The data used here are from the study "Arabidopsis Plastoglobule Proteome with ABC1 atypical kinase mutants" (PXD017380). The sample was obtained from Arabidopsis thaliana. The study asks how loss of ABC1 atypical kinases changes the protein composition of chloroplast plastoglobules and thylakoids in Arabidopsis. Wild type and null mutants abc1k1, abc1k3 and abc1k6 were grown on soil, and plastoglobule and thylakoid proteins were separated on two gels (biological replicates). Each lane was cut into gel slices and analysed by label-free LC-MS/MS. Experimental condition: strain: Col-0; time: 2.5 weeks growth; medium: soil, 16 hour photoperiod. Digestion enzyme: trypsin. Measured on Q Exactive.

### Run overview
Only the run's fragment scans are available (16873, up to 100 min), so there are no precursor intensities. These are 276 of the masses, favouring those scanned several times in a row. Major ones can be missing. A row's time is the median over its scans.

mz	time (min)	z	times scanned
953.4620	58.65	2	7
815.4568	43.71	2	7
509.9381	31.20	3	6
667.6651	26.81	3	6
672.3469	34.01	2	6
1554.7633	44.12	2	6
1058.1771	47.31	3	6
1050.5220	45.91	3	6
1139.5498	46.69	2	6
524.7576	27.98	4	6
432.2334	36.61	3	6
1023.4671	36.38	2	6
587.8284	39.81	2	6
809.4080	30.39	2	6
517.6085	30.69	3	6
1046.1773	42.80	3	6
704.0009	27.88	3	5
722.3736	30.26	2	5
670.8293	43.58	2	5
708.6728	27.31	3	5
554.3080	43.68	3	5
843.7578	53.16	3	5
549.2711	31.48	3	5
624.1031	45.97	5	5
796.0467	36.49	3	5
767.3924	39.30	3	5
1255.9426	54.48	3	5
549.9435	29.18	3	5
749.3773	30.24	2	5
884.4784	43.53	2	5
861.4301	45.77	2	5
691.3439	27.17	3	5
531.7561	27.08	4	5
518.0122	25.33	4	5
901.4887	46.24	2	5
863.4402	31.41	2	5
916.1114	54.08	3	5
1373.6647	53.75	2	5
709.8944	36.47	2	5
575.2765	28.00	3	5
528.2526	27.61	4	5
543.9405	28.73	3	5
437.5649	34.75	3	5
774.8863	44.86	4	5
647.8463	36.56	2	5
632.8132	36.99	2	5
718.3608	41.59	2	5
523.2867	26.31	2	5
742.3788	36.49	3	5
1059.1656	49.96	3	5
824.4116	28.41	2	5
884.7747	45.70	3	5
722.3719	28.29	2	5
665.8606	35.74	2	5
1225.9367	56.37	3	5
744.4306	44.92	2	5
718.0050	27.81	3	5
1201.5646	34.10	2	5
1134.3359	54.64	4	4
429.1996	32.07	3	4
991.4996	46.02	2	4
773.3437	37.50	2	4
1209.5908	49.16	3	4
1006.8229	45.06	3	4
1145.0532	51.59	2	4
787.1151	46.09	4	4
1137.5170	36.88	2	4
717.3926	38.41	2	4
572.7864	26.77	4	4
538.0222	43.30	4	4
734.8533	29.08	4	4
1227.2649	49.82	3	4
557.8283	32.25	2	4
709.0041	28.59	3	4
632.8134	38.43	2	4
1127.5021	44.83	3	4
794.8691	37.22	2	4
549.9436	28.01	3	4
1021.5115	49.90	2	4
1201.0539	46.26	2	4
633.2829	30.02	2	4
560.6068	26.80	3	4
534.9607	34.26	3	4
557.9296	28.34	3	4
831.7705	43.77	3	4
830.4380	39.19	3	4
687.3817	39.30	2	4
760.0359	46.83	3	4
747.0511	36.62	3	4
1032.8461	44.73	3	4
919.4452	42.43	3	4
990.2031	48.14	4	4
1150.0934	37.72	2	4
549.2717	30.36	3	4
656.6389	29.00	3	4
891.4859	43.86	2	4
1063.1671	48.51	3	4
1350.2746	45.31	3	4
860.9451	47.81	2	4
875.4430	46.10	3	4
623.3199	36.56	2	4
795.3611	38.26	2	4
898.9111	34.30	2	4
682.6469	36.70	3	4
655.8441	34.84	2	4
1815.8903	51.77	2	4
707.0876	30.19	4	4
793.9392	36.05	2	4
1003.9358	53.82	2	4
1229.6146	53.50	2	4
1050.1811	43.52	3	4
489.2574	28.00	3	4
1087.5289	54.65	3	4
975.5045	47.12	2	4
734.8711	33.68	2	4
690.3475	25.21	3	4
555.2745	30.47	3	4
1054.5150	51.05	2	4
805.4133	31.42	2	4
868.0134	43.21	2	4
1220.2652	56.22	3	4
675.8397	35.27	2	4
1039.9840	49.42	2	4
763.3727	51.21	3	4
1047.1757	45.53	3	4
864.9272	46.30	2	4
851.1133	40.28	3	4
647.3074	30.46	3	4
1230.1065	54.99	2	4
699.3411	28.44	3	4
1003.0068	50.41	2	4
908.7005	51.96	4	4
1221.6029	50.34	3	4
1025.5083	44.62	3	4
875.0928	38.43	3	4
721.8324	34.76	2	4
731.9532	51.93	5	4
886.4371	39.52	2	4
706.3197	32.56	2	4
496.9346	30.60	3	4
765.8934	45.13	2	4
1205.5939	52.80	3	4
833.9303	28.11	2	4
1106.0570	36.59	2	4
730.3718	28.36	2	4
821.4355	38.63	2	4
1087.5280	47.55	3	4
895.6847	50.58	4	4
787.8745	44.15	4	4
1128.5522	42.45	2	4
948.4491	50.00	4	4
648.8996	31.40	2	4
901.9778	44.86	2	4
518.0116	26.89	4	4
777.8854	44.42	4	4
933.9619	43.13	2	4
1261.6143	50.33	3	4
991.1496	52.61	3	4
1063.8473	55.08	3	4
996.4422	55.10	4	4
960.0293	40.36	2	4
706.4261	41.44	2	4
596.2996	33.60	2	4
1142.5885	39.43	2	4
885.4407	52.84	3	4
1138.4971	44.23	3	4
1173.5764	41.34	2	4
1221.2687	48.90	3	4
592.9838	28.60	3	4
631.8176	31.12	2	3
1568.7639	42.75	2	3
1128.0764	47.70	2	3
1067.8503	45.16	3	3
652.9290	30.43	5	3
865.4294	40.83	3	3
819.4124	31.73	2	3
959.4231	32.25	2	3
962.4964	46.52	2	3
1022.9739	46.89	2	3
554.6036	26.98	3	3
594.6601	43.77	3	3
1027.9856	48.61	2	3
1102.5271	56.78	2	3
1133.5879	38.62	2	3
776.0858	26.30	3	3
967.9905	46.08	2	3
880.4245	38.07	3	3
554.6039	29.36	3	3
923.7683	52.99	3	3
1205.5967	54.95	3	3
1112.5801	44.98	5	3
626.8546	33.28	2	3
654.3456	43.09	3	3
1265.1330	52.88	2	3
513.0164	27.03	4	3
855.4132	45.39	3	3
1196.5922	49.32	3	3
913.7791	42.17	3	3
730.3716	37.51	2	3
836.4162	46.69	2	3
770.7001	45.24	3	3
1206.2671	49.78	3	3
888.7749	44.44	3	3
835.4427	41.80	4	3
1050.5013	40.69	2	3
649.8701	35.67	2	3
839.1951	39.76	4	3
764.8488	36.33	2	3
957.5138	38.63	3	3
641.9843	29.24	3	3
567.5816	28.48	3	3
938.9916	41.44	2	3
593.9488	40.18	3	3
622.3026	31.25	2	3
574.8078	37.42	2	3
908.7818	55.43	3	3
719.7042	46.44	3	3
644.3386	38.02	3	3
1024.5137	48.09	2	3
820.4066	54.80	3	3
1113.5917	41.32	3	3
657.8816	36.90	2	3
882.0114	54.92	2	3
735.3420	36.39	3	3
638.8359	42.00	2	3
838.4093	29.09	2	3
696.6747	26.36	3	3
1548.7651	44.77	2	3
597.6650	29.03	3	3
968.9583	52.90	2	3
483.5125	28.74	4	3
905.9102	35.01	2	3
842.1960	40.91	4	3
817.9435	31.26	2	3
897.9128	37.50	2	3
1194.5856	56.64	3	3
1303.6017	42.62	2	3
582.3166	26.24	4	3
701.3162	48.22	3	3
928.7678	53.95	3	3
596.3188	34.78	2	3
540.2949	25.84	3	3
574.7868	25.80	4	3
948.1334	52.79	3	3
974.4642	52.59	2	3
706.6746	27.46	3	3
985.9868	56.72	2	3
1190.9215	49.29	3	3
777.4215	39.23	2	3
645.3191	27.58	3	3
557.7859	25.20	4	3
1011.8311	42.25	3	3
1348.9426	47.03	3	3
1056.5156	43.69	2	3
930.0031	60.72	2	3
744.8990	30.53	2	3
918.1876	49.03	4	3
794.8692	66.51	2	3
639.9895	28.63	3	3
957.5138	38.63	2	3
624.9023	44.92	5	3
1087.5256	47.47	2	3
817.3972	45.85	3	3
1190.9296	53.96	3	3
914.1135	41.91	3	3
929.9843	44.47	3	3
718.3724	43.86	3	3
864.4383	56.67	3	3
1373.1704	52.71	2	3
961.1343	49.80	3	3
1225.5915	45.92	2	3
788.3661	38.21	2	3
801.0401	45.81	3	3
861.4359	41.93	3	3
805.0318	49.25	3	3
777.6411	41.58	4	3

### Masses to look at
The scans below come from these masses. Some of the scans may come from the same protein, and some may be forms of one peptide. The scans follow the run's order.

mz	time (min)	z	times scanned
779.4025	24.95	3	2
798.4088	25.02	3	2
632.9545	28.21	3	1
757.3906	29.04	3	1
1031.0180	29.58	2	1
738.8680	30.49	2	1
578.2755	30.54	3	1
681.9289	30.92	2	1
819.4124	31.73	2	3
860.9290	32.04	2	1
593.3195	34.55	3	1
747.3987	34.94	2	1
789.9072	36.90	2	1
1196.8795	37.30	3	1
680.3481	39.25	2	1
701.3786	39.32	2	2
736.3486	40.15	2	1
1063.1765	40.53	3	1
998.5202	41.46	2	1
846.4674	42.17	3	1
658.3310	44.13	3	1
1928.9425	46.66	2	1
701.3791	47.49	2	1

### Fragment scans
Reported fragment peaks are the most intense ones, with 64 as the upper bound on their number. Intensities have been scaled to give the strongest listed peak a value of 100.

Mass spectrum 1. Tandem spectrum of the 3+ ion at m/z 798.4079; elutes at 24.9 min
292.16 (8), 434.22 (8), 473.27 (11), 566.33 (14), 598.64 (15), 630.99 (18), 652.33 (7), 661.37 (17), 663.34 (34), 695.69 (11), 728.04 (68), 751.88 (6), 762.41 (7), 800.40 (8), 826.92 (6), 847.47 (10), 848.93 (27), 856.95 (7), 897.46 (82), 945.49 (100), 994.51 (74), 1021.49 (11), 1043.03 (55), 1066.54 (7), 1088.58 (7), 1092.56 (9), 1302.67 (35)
Assignments: 434.22: y4, 695.69: y21^3, 728.04: y22^3, 751.88: y15^2, 762.41: y8, 800.40: y16^2, 848.93: y17^2, 897.46: y18^2, 994.51: y20^2, 1021.49: y11, 1043.03: y21^2, 1066.54: b22^2
Sequence: NPPPPPPPPPAK(cam)QGSDASAVATDK
Reliability: 30%
Other possibilities: another sequence or form (70%)
Protein: NAD(P)H-quinone oxidoreductase subunit S, chloroplastic (ndhS, Q9T0A4), if the peptide is right

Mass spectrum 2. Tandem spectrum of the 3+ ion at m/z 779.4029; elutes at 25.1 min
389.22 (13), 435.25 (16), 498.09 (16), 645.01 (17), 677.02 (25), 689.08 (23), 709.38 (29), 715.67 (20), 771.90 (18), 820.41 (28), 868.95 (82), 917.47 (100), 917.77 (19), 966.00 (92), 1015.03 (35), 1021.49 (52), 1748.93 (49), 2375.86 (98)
Assignments: 771.90: y16^2, 820.41: y17^2, 868.95: y18^2, 917.47: y19^2, 966.00: y20^2, 1021.49: y11
Sequence: NPPPPPPPPPAKQGSDASAVATDK
Reliability: 90%
Other possibilities: -
Protein: NAD(P)H-quinone oxidoreductase subunit S, chloroplastic (ndhS, Q9T0A4)

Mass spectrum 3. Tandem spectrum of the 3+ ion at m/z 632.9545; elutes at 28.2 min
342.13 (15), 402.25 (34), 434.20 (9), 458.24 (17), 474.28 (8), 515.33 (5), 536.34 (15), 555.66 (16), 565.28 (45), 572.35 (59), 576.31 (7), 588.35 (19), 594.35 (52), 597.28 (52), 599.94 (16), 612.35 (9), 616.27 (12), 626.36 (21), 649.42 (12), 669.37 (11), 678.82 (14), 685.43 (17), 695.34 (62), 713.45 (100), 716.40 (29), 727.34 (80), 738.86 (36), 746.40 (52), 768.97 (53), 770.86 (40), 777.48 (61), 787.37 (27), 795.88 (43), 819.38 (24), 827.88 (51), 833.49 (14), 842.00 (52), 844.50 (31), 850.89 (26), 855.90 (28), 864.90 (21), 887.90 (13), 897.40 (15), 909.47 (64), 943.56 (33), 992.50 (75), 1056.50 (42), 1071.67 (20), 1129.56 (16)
Assignments: 402.25: y3, 515.33: y4, 565.28: y9-CH4SO^2, 572.35: y5, 597.28: y9^2, 678.82: y10^2, 727.34: y11^2, 738.86: y12-CH4SO^2, 746.40: y6, 770.86: y12^2, 795.88: y13-CH4SO^2, 827.88: y13^2, 909.47: y7, 992.50: y8-CH4SO, 1056.50: y8, 1129.56: y9-CH4SO
Sequence: NQNSPYHM(ox)YC(pam)GIVQR
Reliability: 90%
Other possibilities: -
Protein: NAD(P)H-quinone oxidoreductase subunit S, chloroplastic (ndhS, Q9T0A4)

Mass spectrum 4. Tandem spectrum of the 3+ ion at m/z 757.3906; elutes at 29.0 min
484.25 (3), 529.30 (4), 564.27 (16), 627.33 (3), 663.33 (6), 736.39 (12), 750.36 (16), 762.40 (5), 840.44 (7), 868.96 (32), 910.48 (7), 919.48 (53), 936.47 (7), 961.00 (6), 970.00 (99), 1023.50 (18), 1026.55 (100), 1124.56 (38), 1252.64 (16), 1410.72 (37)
Assignments: 564.27: y5, 663.33: y6, 750.36: y7, 762.40: y15^2, 840.44: y17^2, 868.96: y18^2, 910.48: y19-H2O^2, 919.48: y19^2, 936.47: y9, 961.00: y20-H2O^2, 970.00: y20^2, 1023.50: y10, 1026.55: y21^2, 1124.56: y11, 1252.64: y12, 1410.72: y14
Sequence: AM(ox)ITTGGVLSAKTSSVSVSNESK
Reliability: 99%
Other possibilities: -
Protein: hypothetical protein (AXX17_At5g34440, A0A178UAG3)

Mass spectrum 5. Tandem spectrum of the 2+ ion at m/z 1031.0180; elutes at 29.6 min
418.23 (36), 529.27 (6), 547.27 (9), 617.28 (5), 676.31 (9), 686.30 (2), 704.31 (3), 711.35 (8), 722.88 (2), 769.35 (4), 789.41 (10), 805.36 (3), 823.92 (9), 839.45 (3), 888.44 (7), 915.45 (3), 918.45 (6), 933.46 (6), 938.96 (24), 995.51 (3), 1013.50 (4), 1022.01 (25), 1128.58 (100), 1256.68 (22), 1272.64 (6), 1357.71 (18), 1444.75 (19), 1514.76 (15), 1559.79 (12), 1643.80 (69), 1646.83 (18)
Assignments: 418.23: y4, 529.27: y5-H2O, 547.27: y5, 617.28: b6, 676.31: y6, 686.30: b7-H2O, 704.31: b7, 711.35: int. PLEIEE, 722.88: y13^2, 789.41: y7, 805.36: b8, 823.92: y15^2, 888.44: y16^2, 915.45: b9-H2O, 918.45: y8, 933.46: b9, 938.96: y17^2, 995.51: y18^2, 1013.50: y9-H2O, 1022.01: precursor-H2O^2, 1128.58: y10, 1256.68: y11, 1272.64: b12, 1357.71: y12, 1444.75: y13, 1514.76: b14, 1559.79: y14, 1643.80: b15, 1646.83: y15
Sequence: ALTESDSTKPLEIEEPSSK
Reliability: 99%
Other possibilities: -
Protein: hypothetical protein (AXX17_At5g34440, A0A178UAG3)

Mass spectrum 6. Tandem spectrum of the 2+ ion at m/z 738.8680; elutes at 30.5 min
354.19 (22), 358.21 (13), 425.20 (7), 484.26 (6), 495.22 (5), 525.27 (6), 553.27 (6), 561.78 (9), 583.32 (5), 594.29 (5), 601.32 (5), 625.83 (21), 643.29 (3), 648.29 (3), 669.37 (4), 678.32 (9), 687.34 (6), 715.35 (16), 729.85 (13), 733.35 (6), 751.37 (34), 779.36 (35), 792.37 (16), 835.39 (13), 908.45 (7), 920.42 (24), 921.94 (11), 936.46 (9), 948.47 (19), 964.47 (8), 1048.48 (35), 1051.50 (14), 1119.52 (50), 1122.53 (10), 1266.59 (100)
Assignments: 358.21: b3, 678.32: y5, 729.85: precursor-H2O^2, 792.37: y6, 920.42: y7, 1048.48: y8, 1119.52: y9, 1266.59: y10
Sequence: PIFAQQNYENPR
Reliability: 99%
Other possibilities: -
Protein: Cytochrome f (petA, P56771)

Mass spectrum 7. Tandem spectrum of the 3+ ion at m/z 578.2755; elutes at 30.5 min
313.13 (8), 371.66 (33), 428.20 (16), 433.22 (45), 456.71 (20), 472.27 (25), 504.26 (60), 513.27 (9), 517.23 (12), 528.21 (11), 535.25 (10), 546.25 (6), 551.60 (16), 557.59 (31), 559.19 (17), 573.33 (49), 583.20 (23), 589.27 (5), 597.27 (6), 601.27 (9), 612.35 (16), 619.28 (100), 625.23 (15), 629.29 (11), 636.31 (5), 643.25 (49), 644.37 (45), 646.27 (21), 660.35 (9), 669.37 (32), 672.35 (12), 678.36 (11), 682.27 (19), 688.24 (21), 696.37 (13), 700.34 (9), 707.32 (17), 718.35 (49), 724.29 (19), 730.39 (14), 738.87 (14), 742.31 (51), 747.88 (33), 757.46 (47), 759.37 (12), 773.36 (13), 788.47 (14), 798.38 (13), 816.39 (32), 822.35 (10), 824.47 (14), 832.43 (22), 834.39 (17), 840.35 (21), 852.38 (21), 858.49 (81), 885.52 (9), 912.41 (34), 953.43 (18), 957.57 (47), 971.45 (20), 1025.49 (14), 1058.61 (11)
Assignments: 371.66: y7^2, 428.20: y8^2, 433.22: y4, 504.26: y5, 517.23: b5-H2O, 535.25: b5, 625.23: y6-H2O, 643.25: y6, 646.27: b6-H2O, 724.29: y7-H2O, 742.31: y7, 759.37: b7-H2O
Sequence: EKGGYEITIVDASNGR with an aluminium ion in place of three protons (+23.958 Da) (unlocalised)
Reliability: 40%
Other possibilities: another sequence or form (60%)
Protein: Cytochrome f (petA, P56771), if the peptide is right

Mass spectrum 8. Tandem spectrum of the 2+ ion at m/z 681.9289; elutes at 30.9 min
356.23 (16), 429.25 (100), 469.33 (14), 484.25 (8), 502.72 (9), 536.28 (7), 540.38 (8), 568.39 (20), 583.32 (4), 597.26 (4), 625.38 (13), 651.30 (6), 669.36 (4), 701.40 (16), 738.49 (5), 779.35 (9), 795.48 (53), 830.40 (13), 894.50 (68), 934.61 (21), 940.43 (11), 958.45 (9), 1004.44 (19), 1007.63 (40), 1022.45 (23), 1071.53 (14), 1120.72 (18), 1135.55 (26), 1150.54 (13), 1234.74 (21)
Assignments: 356.23: b3, 429.25: y4, 738.49: b7, 795.48: y8, 934.61: b9, 1007.63: y10, 1120.72: y11, 1234.74: y12
Sequence: KNILVIGPVPGQK
Reliability: 99%
Other possibilities: -
Protein: Cytochrome f (petA, P56771)

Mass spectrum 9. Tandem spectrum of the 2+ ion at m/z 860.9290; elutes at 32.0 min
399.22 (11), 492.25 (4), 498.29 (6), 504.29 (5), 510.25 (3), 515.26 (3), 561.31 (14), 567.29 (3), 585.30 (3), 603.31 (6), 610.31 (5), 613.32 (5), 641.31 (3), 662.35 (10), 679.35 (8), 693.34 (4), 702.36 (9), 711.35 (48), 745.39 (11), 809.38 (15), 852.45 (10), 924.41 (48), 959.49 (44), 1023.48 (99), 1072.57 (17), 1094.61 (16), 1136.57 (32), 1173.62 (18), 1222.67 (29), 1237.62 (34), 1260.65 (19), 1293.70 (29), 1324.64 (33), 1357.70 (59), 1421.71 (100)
Assignments: 498.29: int. PSTIV, 504.29: y4, 561.31: y5, 610.31: y11-H2O^2, 613.32: int. PSTIVD, 662.35: y6, 679.35: y13-CH4SO^2, 702.36: y13-H2O^2, 711.35: y13^2, 745.39: y7-CH4SO, 809.38: y7, 924.41: y8, 959.49: y9-CH4SO, 1023.48: y9, 1072.57: y10-CH4SO, 1136.57: y10, 1173.62: y11-CH4SO, 1237.62: y11, 1260.65: y12-CH4SO, 1324.64: y12, 1357.70: y13-CH4SO, 1421.71: y13
Sequence: VAEPSTIVDM(ox)TGPYPK
Reliability: 99%
Other possibilities: -
Protein: Threonylcarbamoyl-AMP synthase (At3g01920, A0A1I9LM38)

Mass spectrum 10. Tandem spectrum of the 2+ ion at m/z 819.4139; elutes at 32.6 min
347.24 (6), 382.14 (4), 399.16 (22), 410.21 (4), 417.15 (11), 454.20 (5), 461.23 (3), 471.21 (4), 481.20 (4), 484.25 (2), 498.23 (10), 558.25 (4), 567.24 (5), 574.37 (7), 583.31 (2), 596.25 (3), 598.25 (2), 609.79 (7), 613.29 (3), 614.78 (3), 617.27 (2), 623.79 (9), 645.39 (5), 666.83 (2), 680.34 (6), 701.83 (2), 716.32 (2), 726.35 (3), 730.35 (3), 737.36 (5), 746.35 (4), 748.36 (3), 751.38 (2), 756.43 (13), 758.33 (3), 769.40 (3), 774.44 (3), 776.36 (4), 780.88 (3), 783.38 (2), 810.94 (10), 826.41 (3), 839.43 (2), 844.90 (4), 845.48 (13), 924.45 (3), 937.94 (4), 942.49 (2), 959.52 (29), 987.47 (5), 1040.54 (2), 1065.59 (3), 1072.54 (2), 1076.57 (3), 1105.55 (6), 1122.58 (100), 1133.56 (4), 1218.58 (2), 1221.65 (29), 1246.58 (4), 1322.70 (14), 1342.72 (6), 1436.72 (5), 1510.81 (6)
Assignments: 399.16: b4-H2O, 498.23: b5-H2O, 574.37: y6, 645.39: y7, 756.43: y8-H2O, 774.44: y8, 845.48: y9, 942.49: y10-NH3, 959.52: y10, 1105.55: y11-NH3, 1122.58: y11, 1221.65: y12, 1322.70: y13, 1436.72: y14
Sequence: SNNTVYNAT(fo)AGGIISK
Reliability: 90%
Other possibilities: -
Protein: Cytochrome f (petA, P56771)

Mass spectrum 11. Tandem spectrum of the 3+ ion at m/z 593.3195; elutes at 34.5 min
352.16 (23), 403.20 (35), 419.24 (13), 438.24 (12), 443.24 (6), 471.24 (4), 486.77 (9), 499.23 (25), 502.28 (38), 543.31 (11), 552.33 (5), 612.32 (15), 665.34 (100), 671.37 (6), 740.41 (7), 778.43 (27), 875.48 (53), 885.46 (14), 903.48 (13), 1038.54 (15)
Assignments: 352.16: b3, 403.20: y4, 438.24: y8^2, 443.24: b7-H2O^2, 471.24: a4, 499.23: b4, 502.28: y5, 612.32: b5, 665.34: y6, 740.41: b6, 778.43: y7, 875.48: y8, 885.46: b7-H2O, 903.48: b7, 1038.54: y9
Sequence: DVHFLKYPIYVGGNR
Reliability: 99%
Other possibilities: -
Protein: Cytochrome f (petA, P56771)

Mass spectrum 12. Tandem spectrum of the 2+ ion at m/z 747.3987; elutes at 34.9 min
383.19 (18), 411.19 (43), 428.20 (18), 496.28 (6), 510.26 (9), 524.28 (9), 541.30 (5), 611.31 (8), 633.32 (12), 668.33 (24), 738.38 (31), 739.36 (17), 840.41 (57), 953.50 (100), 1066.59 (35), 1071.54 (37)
Assignments: 411.19: y3, 510.26: y4, 524.28: b5-NH3, 541.30: b5, 611.31: y5, 668.33: y6, 739.36: y7, 840.41: y8, 953.50: y9, 1066.59: y10
Sequence: QADLILTAGTVTM(diox)K
Reliability: 80%
Other possibilities: another sequence or form (20%)
Protein: NAD(P)H-quinone oxidoreductase subunit K, chloroplastic (ndhK, P56756), if the peptide is right

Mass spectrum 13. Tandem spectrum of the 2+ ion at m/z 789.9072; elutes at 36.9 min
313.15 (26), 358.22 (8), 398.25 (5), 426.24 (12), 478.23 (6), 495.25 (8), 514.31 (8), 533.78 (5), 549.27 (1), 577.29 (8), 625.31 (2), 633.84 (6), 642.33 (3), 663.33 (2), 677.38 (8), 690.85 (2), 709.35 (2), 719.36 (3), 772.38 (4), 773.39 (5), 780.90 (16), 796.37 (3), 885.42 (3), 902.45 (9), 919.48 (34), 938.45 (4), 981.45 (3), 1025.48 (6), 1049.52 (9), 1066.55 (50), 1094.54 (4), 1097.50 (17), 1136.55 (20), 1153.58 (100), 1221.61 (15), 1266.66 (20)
Assignments: 313.15: b3, 426.24: b4, 495.25: b5-H2O, 514.31: y4, 533.78: y8^2, 577.29: y9^2, 633.84: y10^2, 642.33: b6-H2O, 677.38: y5, 690.85: y11^2, 719.36: y12^2, 780.90: precursor-H2O^2, 919.48: y7, 1049.52: y8-NH3, 1066.55: y8, 1136.55: y9-NH3, 1153.58: y9, 1221.61: b10, 1266.66: y10
Sequence: (fo)-IGNLSFQNYRPNK
Reliability: 90%
Other possibilities: -
Protein: Cytochrome f (petA, P56771)

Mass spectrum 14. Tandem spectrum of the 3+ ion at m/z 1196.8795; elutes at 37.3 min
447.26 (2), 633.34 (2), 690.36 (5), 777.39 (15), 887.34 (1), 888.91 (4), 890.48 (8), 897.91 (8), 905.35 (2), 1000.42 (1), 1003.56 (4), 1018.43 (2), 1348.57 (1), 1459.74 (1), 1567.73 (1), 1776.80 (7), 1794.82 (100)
Assignments: 888.91: b17-H2O^2, 897.91: b17^2, 1776.80: b17-H2O, 1794.82: b17
Sequence: DDGFMLSKEALAAC(cam)DVAIFIYDSSDEYSWNR
Reliability: 40%
Other possibilities: another sequence or form (60%)
Protein: Mitochondrial Rho GTPase 3 (MIRO3, Q9MA88), if the peptide is right

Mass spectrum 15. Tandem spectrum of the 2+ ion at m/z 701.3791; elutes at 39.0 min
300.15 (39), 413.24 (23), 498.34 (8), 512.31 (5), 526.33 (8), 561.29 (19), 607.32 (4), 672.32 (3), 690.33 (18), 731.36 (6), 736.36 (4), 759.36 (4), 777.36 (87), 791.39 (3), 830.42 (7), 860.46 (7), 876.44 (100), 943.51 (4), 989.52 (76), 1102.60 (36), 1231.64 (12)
Assignments: 413.24: b4, 526.33: b5, 561.29: y5, 607.32: y11-H2O^2, 672.32: y6-H2O, 690.33: y6, 759.36: y7-H2O, 777.36: y7, 876.44: y8, 989.52: y9, 1102.60: y10, 1231.64: y11
Sequence: GLELLVSEGES(fo)IK
Reliability: 85%
Other possibilities: another sequence or form (15%)
Protein: Cytochrome f (petA, P56771)

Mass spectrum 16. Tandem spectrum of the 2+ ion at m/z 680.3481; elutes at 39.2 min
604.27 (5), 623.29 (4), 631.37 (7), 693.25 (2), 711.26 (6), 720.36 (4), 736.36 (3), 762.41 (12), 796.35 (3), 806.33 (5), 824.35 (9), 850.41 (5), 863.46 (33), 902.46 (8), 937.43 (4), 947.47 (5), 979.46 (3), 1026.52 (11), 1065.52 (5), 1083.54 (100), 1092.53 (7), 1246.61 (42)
Assignments: 631.37: y5, 762.41: y6, 863.46: y7, 1026.52: y8, 1065.52: y9-H2O, 1083.54: y9, 1246.61: y10
Sequence: LYGYTMEELIK
Reliability: 99%
Other possibilities: -
Protein: Superoxide dismutase [Fe] 3, chloroplastic (FSD3, Q9FMX0)

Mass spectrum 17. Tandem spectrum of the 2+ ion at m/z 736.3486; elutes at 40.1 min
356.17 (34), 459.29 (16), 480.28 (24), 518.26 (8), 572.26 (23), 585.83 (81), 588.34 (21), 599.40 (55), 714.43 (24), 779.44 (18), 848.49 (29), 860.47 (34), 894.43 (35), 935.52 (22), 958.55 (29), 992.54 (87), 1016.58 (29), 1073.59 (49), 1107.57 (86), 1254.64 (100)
Assignments: 459.29: y4, 518.26: int. LFEQ, 588.34: y5, 848.49: y7, 935.52: y8, 992.54: y9, 1107.57: y10, 1254.64: y11
Sequence: GC(cam)FDGSLFEQIAK
Reliability: 99%
Other possibilities: -
Protein: Probable peroxygenase 3 (PXG3, O22788)

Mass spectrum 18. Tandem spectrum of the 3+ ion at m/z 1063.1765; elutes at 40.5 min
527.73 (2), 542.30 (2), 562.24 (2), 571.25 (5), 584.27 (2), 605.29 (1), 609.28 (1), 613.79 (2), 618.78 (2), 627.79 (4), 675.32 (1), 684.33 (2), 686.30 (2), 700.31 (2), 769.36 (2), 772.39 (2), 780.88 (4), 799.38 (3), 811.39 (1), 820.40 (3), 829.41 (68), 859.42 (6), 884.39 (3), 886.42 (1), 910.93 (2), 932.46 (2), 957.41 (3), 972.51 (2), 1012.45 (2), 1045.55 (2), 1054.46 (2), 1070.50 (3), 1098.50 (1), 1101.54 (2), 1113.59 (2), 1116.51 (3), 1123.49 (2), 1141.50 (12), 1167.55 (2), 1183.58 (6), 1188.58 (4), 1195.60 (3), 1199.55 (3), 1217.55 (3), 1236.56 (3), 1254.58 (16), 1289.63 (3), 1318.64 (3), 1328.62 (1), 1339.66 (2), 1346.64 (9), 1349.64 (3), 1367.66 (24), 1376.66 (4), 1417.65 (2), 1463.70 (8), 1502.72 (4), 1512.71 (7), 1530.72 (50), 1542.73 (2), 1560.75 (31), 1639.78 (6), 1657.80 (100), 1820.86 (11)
Assignments: 542.30: y4, 562.24: b10-H2O^2, 571.25: b10^2, 618.78: b11-H2O^2, 627.79: b11^2, 675.32: b12-H2O^2, 684.33: b12^2, 769.36: b7, 772.39: y6, 780.88: y14^2, 820.40: y15-H2O^2, 829.41: y15^2, 859.42: y7, 884.39: b8, 910.93: y16^2, 972.51: y8, 1012.45: b9, 1101.54: y9, 1123.49: b10-H2O, 1141.50: b10, 1188.58: y10, 1199.55: b22-H2O^2, 1236.56: b11-H2O, 1254.58: b11, 1289.63: y11, 1349.64: b12-H2O, 1367.66: b12, 1376.66: y12, 1463.70: y13, 1512.71: b13-H2O, 1530.72: b13, 1542.73: y14-H2O, 1560.75: y14, 1639.78: y15-H2O, 1657.80: y15, 1820.86: y16
Sequence: SPHIGNYDQELLYPPSSTSEISTETFFK
Reliability: 99%
Other possibilities: -
Protein: NAD(P)H-quinone oxidoreductase subunit K, chloroplastic (ndhK, P56756)

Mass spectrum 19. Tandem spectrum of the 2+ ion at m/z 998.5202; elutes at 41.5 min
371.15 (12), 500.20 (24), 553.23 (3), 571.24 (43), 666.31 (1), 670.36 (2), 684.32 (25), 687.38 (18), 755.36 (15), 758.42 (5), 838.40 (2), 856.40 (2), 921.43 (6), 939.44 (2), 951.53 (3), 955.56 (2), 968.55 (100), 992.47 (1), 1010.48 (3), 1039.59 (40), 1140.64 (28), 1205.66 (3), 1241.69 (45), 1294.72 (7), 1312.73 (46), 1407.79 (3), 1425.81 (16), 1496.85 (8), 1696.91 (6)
Assignments: 371.15: b4, 500.20: b5, 553.23: b6-H2O, 571.24: b6, 666.31: b7-H2O, 670.36: y6-NH3, 684.32: b7, 687.38: y6, 755.36: b8, 758.42: y7, 838.40: b9-H2O, 856.40: b9, 939.44: b10-H2O, 951.53: y9-NH3, 968.55: y9, 1010.48: b11-H2O, 1039.59: y10, 1140.64: y11, 1241.69: y12, 1294.72: y13-H2O, 1312.73: y13, 1407.79: y14-H2O, 1425.81: y14, 1496.85: y15, 1696.91: y17
Sequence: (ac)-AGEAEALATTAPLAPVTSQR
Reliability: 99%
Other possibilities: -
Protein: Probable peroxygenase 3 (PXG3, O22788)

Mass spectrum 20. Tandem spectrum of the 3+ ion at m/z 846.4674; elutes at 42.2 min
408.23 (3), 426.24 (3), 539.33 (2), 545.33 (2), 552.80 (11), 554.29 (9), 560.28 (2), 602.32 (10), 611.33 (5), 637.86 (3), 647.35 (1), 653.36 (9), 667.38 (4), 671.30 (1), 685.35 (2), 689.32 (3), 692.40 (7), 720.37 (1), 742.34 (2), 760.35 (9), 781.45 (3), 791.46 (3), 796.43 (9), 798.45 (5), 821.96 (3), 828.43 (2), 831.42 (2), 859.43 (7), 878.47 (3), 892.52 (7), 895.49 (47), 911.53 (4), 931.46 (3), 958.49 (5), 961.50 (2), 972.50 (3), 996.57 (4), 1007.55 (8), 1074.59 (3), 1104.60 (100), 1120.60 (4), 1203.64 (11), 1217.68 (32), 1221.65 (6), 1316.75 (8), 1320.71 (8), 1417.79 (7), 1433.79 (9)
Assignments: 545.33: y5, 552.80: y10^2, 554.29: b5, 602.32: b11-H2O^2, 611.33: b11^2, 653.36: int. PVDIEV, 667.38: b6, 689.32: int. PDTVFE, 692.40: y6, 791.46: y7, 796.43: b7, 821.96: y15^2, 878.47: b8-NH3, 892.52: y8, 895.49: b8, 1007.55: y9, 1104.60: y10, 1120.60: b10, 1203.64: b11-H2O, 1217.68: y11, 1221.65: b11, 1316.75: y12, 1320.71: b12, 1417.79: y13, 1433.79: b13
Sequence: NKPVDIEVPQTVLPDTVFEAVVK
Reliability: 99%
Other possibilities: -
Protein: Cytochrome f (petA, P56771)

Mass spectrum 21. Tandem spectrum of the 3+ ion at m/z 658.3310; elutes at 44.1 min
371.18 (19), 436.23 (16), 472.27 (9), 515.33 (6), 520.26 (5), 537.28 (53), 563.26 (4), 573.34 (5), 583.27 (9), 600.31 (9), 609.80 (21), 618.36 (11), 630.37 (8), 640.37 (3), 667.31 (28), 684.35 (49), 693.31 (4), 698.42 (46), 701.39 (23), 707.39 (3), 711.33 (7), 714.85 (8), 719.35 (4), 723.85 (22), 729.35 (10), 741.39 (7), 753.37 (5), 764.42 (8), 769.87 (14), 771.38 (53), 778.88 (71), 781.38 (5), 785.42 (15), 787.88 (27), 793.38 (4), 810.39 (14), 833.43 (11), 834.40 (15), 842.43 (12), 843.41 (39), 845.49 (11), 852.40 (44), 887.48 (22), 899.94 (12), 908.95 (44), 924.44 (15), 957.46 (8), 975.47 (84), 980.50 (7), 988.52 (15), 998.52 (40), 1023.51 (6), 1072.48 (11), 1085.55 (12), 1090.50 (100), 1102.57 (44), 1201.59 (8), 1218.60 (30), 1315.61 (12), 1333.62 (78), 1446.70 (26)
Assignments: 436.23: y3, 537.28: y4, 609.80: y10^2, 640.37: b6, 667.31: y11^2, 684.35: y5, 714.85: y12-H2O^2, 723.85: y12^2, 753.37: y6-H2O, 771.38: y6, 778.88: y13-H2O^2, 787.88: y13^2, 810.39: y7-H2O, 843.41: y14-H2O^2, 852.40: y14^2, 899.94: b16^2, 908.95: y15^2, 957.46: y8-H2O, 975.47: y8, 980.50: b9-H2O, 998.52: b9, 1072.48: y9-H2O, 1090.50: y9, 1218.60: y10, 1315.61: y11-H2O, 1333.62: y11, 1446.70: y12
Sequence: GVLEQIDKDFGSFTNFR
Reliability: 99%
Other possibilities: -
Protein: Superoxide dismutase [Fe] 3, chloroplastic (FSD3, Q9FMX0)

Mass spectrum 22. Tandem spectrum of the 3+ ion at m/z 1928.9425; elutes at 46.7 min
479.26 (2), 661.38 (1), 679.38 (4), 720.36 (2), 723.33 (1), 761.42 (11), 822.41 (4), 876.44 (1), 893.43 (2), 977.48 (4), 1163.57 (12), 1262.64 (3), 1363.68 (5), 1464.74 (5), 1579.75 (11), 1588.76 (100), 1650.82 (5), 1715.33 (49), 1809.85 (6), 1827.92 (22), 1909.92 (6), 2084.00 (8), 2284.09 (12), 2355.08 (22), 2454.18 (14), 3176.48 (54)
Assignments: -
Sequence: unassigned

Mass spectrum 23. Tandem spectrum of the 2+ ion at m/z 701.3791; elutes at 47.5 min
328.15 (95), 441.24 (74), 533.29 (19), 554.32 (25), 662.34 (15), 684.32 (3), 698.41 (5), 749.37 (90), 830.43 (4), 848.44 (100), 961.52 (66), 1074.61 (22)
Assignments: 328.15: b3, 441.24: b4, 533.29: y5, 554.32: b5, 662.34: y6, 749.37: y7, 830.43: y8-H2O, 848.44: y8, 961.52: y9, 1074.61: y10
Sequence: (fo)-GLELLVSEGESIK
Reliability: 90%
Other possibilities: -
Protein: Cytochrome f (petA, P56771)

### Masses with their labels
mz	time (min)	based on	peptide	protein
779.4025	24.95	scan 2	NPPPPPPPPPAKQGSDASAVATDK	ndhS
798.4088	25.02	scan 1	NPPPPPPPPPAK(cam)QGSDASAVATDK (only a guess)	ndhS, if the peptide is right
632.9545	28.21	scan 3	NQNSPYHM(ox)YC(pam)GIVQR	ndhS
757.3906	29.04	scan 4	AM(ox)ITTGGVLSAKTSSVSVSNESK	hypothetical protein (A0A178UAG3)
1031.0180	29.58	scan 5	ALTESDSTKPLEIEEPSSK	hypothetical protein (A0A178UAG3)
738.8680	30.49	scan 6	PIFAQQNYENPR	petA
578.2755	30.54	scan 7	EKGGYEITIVDASNGR with an aluminium ion in place of three protons (+23.958 Da); the site is not settled (only a guess)	petA, if the peptide is right
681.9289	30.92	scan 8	KNILVIGPVPGQK	petA
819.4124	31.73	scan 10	SNNTVYNAT(fo)AGGIISK	petA
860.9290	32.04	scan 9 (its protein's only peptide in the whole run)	VAEPSTIVDM(ox)TGPYPK	Threonylcarbamoyl-AMP synthase (A0A1I9LM38) (rests on one peptide)
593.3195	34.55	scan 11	DVHFLKYPIYVGGNR	petA
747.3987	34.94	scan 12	QADLILTAGTVTM(diox)K (uncertain)	ndhK, if the peptide is right
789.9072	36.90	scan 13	(fo)-IGNLSFQNYRPNK	petA
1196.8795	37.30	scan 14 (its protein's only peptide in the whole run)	DDGFMLSKEALAAC(cam)DVAIFIYDSSDEYSWNR (only a guess)	MIRO3, if the peptide is right (rests on one peptide)
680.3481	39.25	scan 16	LYGYTMEELIK	FSD3
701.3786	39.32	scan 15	GLELLVSEGES(fo)IK	petA
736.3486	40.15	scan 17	GC(cam)FDGSLFEQIAK	PXG3
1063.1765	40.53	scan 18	SPHIGNYDQELLYPPSSTSEISTETFFK	ndhK
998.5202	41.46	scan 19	(ac)-AGEAEALATTAPLAPVTSQR	PXG3
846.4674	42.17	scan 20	NKPVDIEVPQTVLPDTVFEAVVK	petA
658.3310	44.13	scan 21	GVLEQIDKDFGSFTNFR	FSD3
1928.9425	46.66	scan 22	unlabelled	-
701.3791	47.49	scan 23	(fo)-GLELLVSEGESIK	petA

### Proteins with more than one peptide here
- Scans 2 and 3: 2 peptides of NAD(P)H-quinone oxidoreductase subunit S, chloroplastic (ndhS, Q9T0A4). These scans cover residues 136-159 and 179-193 of its 250 residues. Scan 1 may belong here too.
- Scans 4 and 5: 2 peptides of hypothetical protein (AXX17_At5g34440, A0A178UAG3). These scans cover residues 55-73 and 190-212 of its 309 residues.
- Scans 6, 8, 10, 11, 13, 15, 20 and 23: 7 peptides of Cytochrome f (petA, P56771). These scans cover residues 37-48, 63-85, 132-157, 175-189, 201-216 and 245-257 of its 320 residues. Scan 7 may belong here too.
- Scans 16 and 21: 2 peptides of Superoxide dismutase [Fe] 3, chloroplastic (FSD3, Q9FMX0). These scans cover residues 96-106 and 145-161 of its 263 residues.
- Scans 17 and 19: 2 peptides of Probable peroxygenase 3 (PXG3, O22788). These scans cover residues 2-21 and 215-227 of its 236 residues.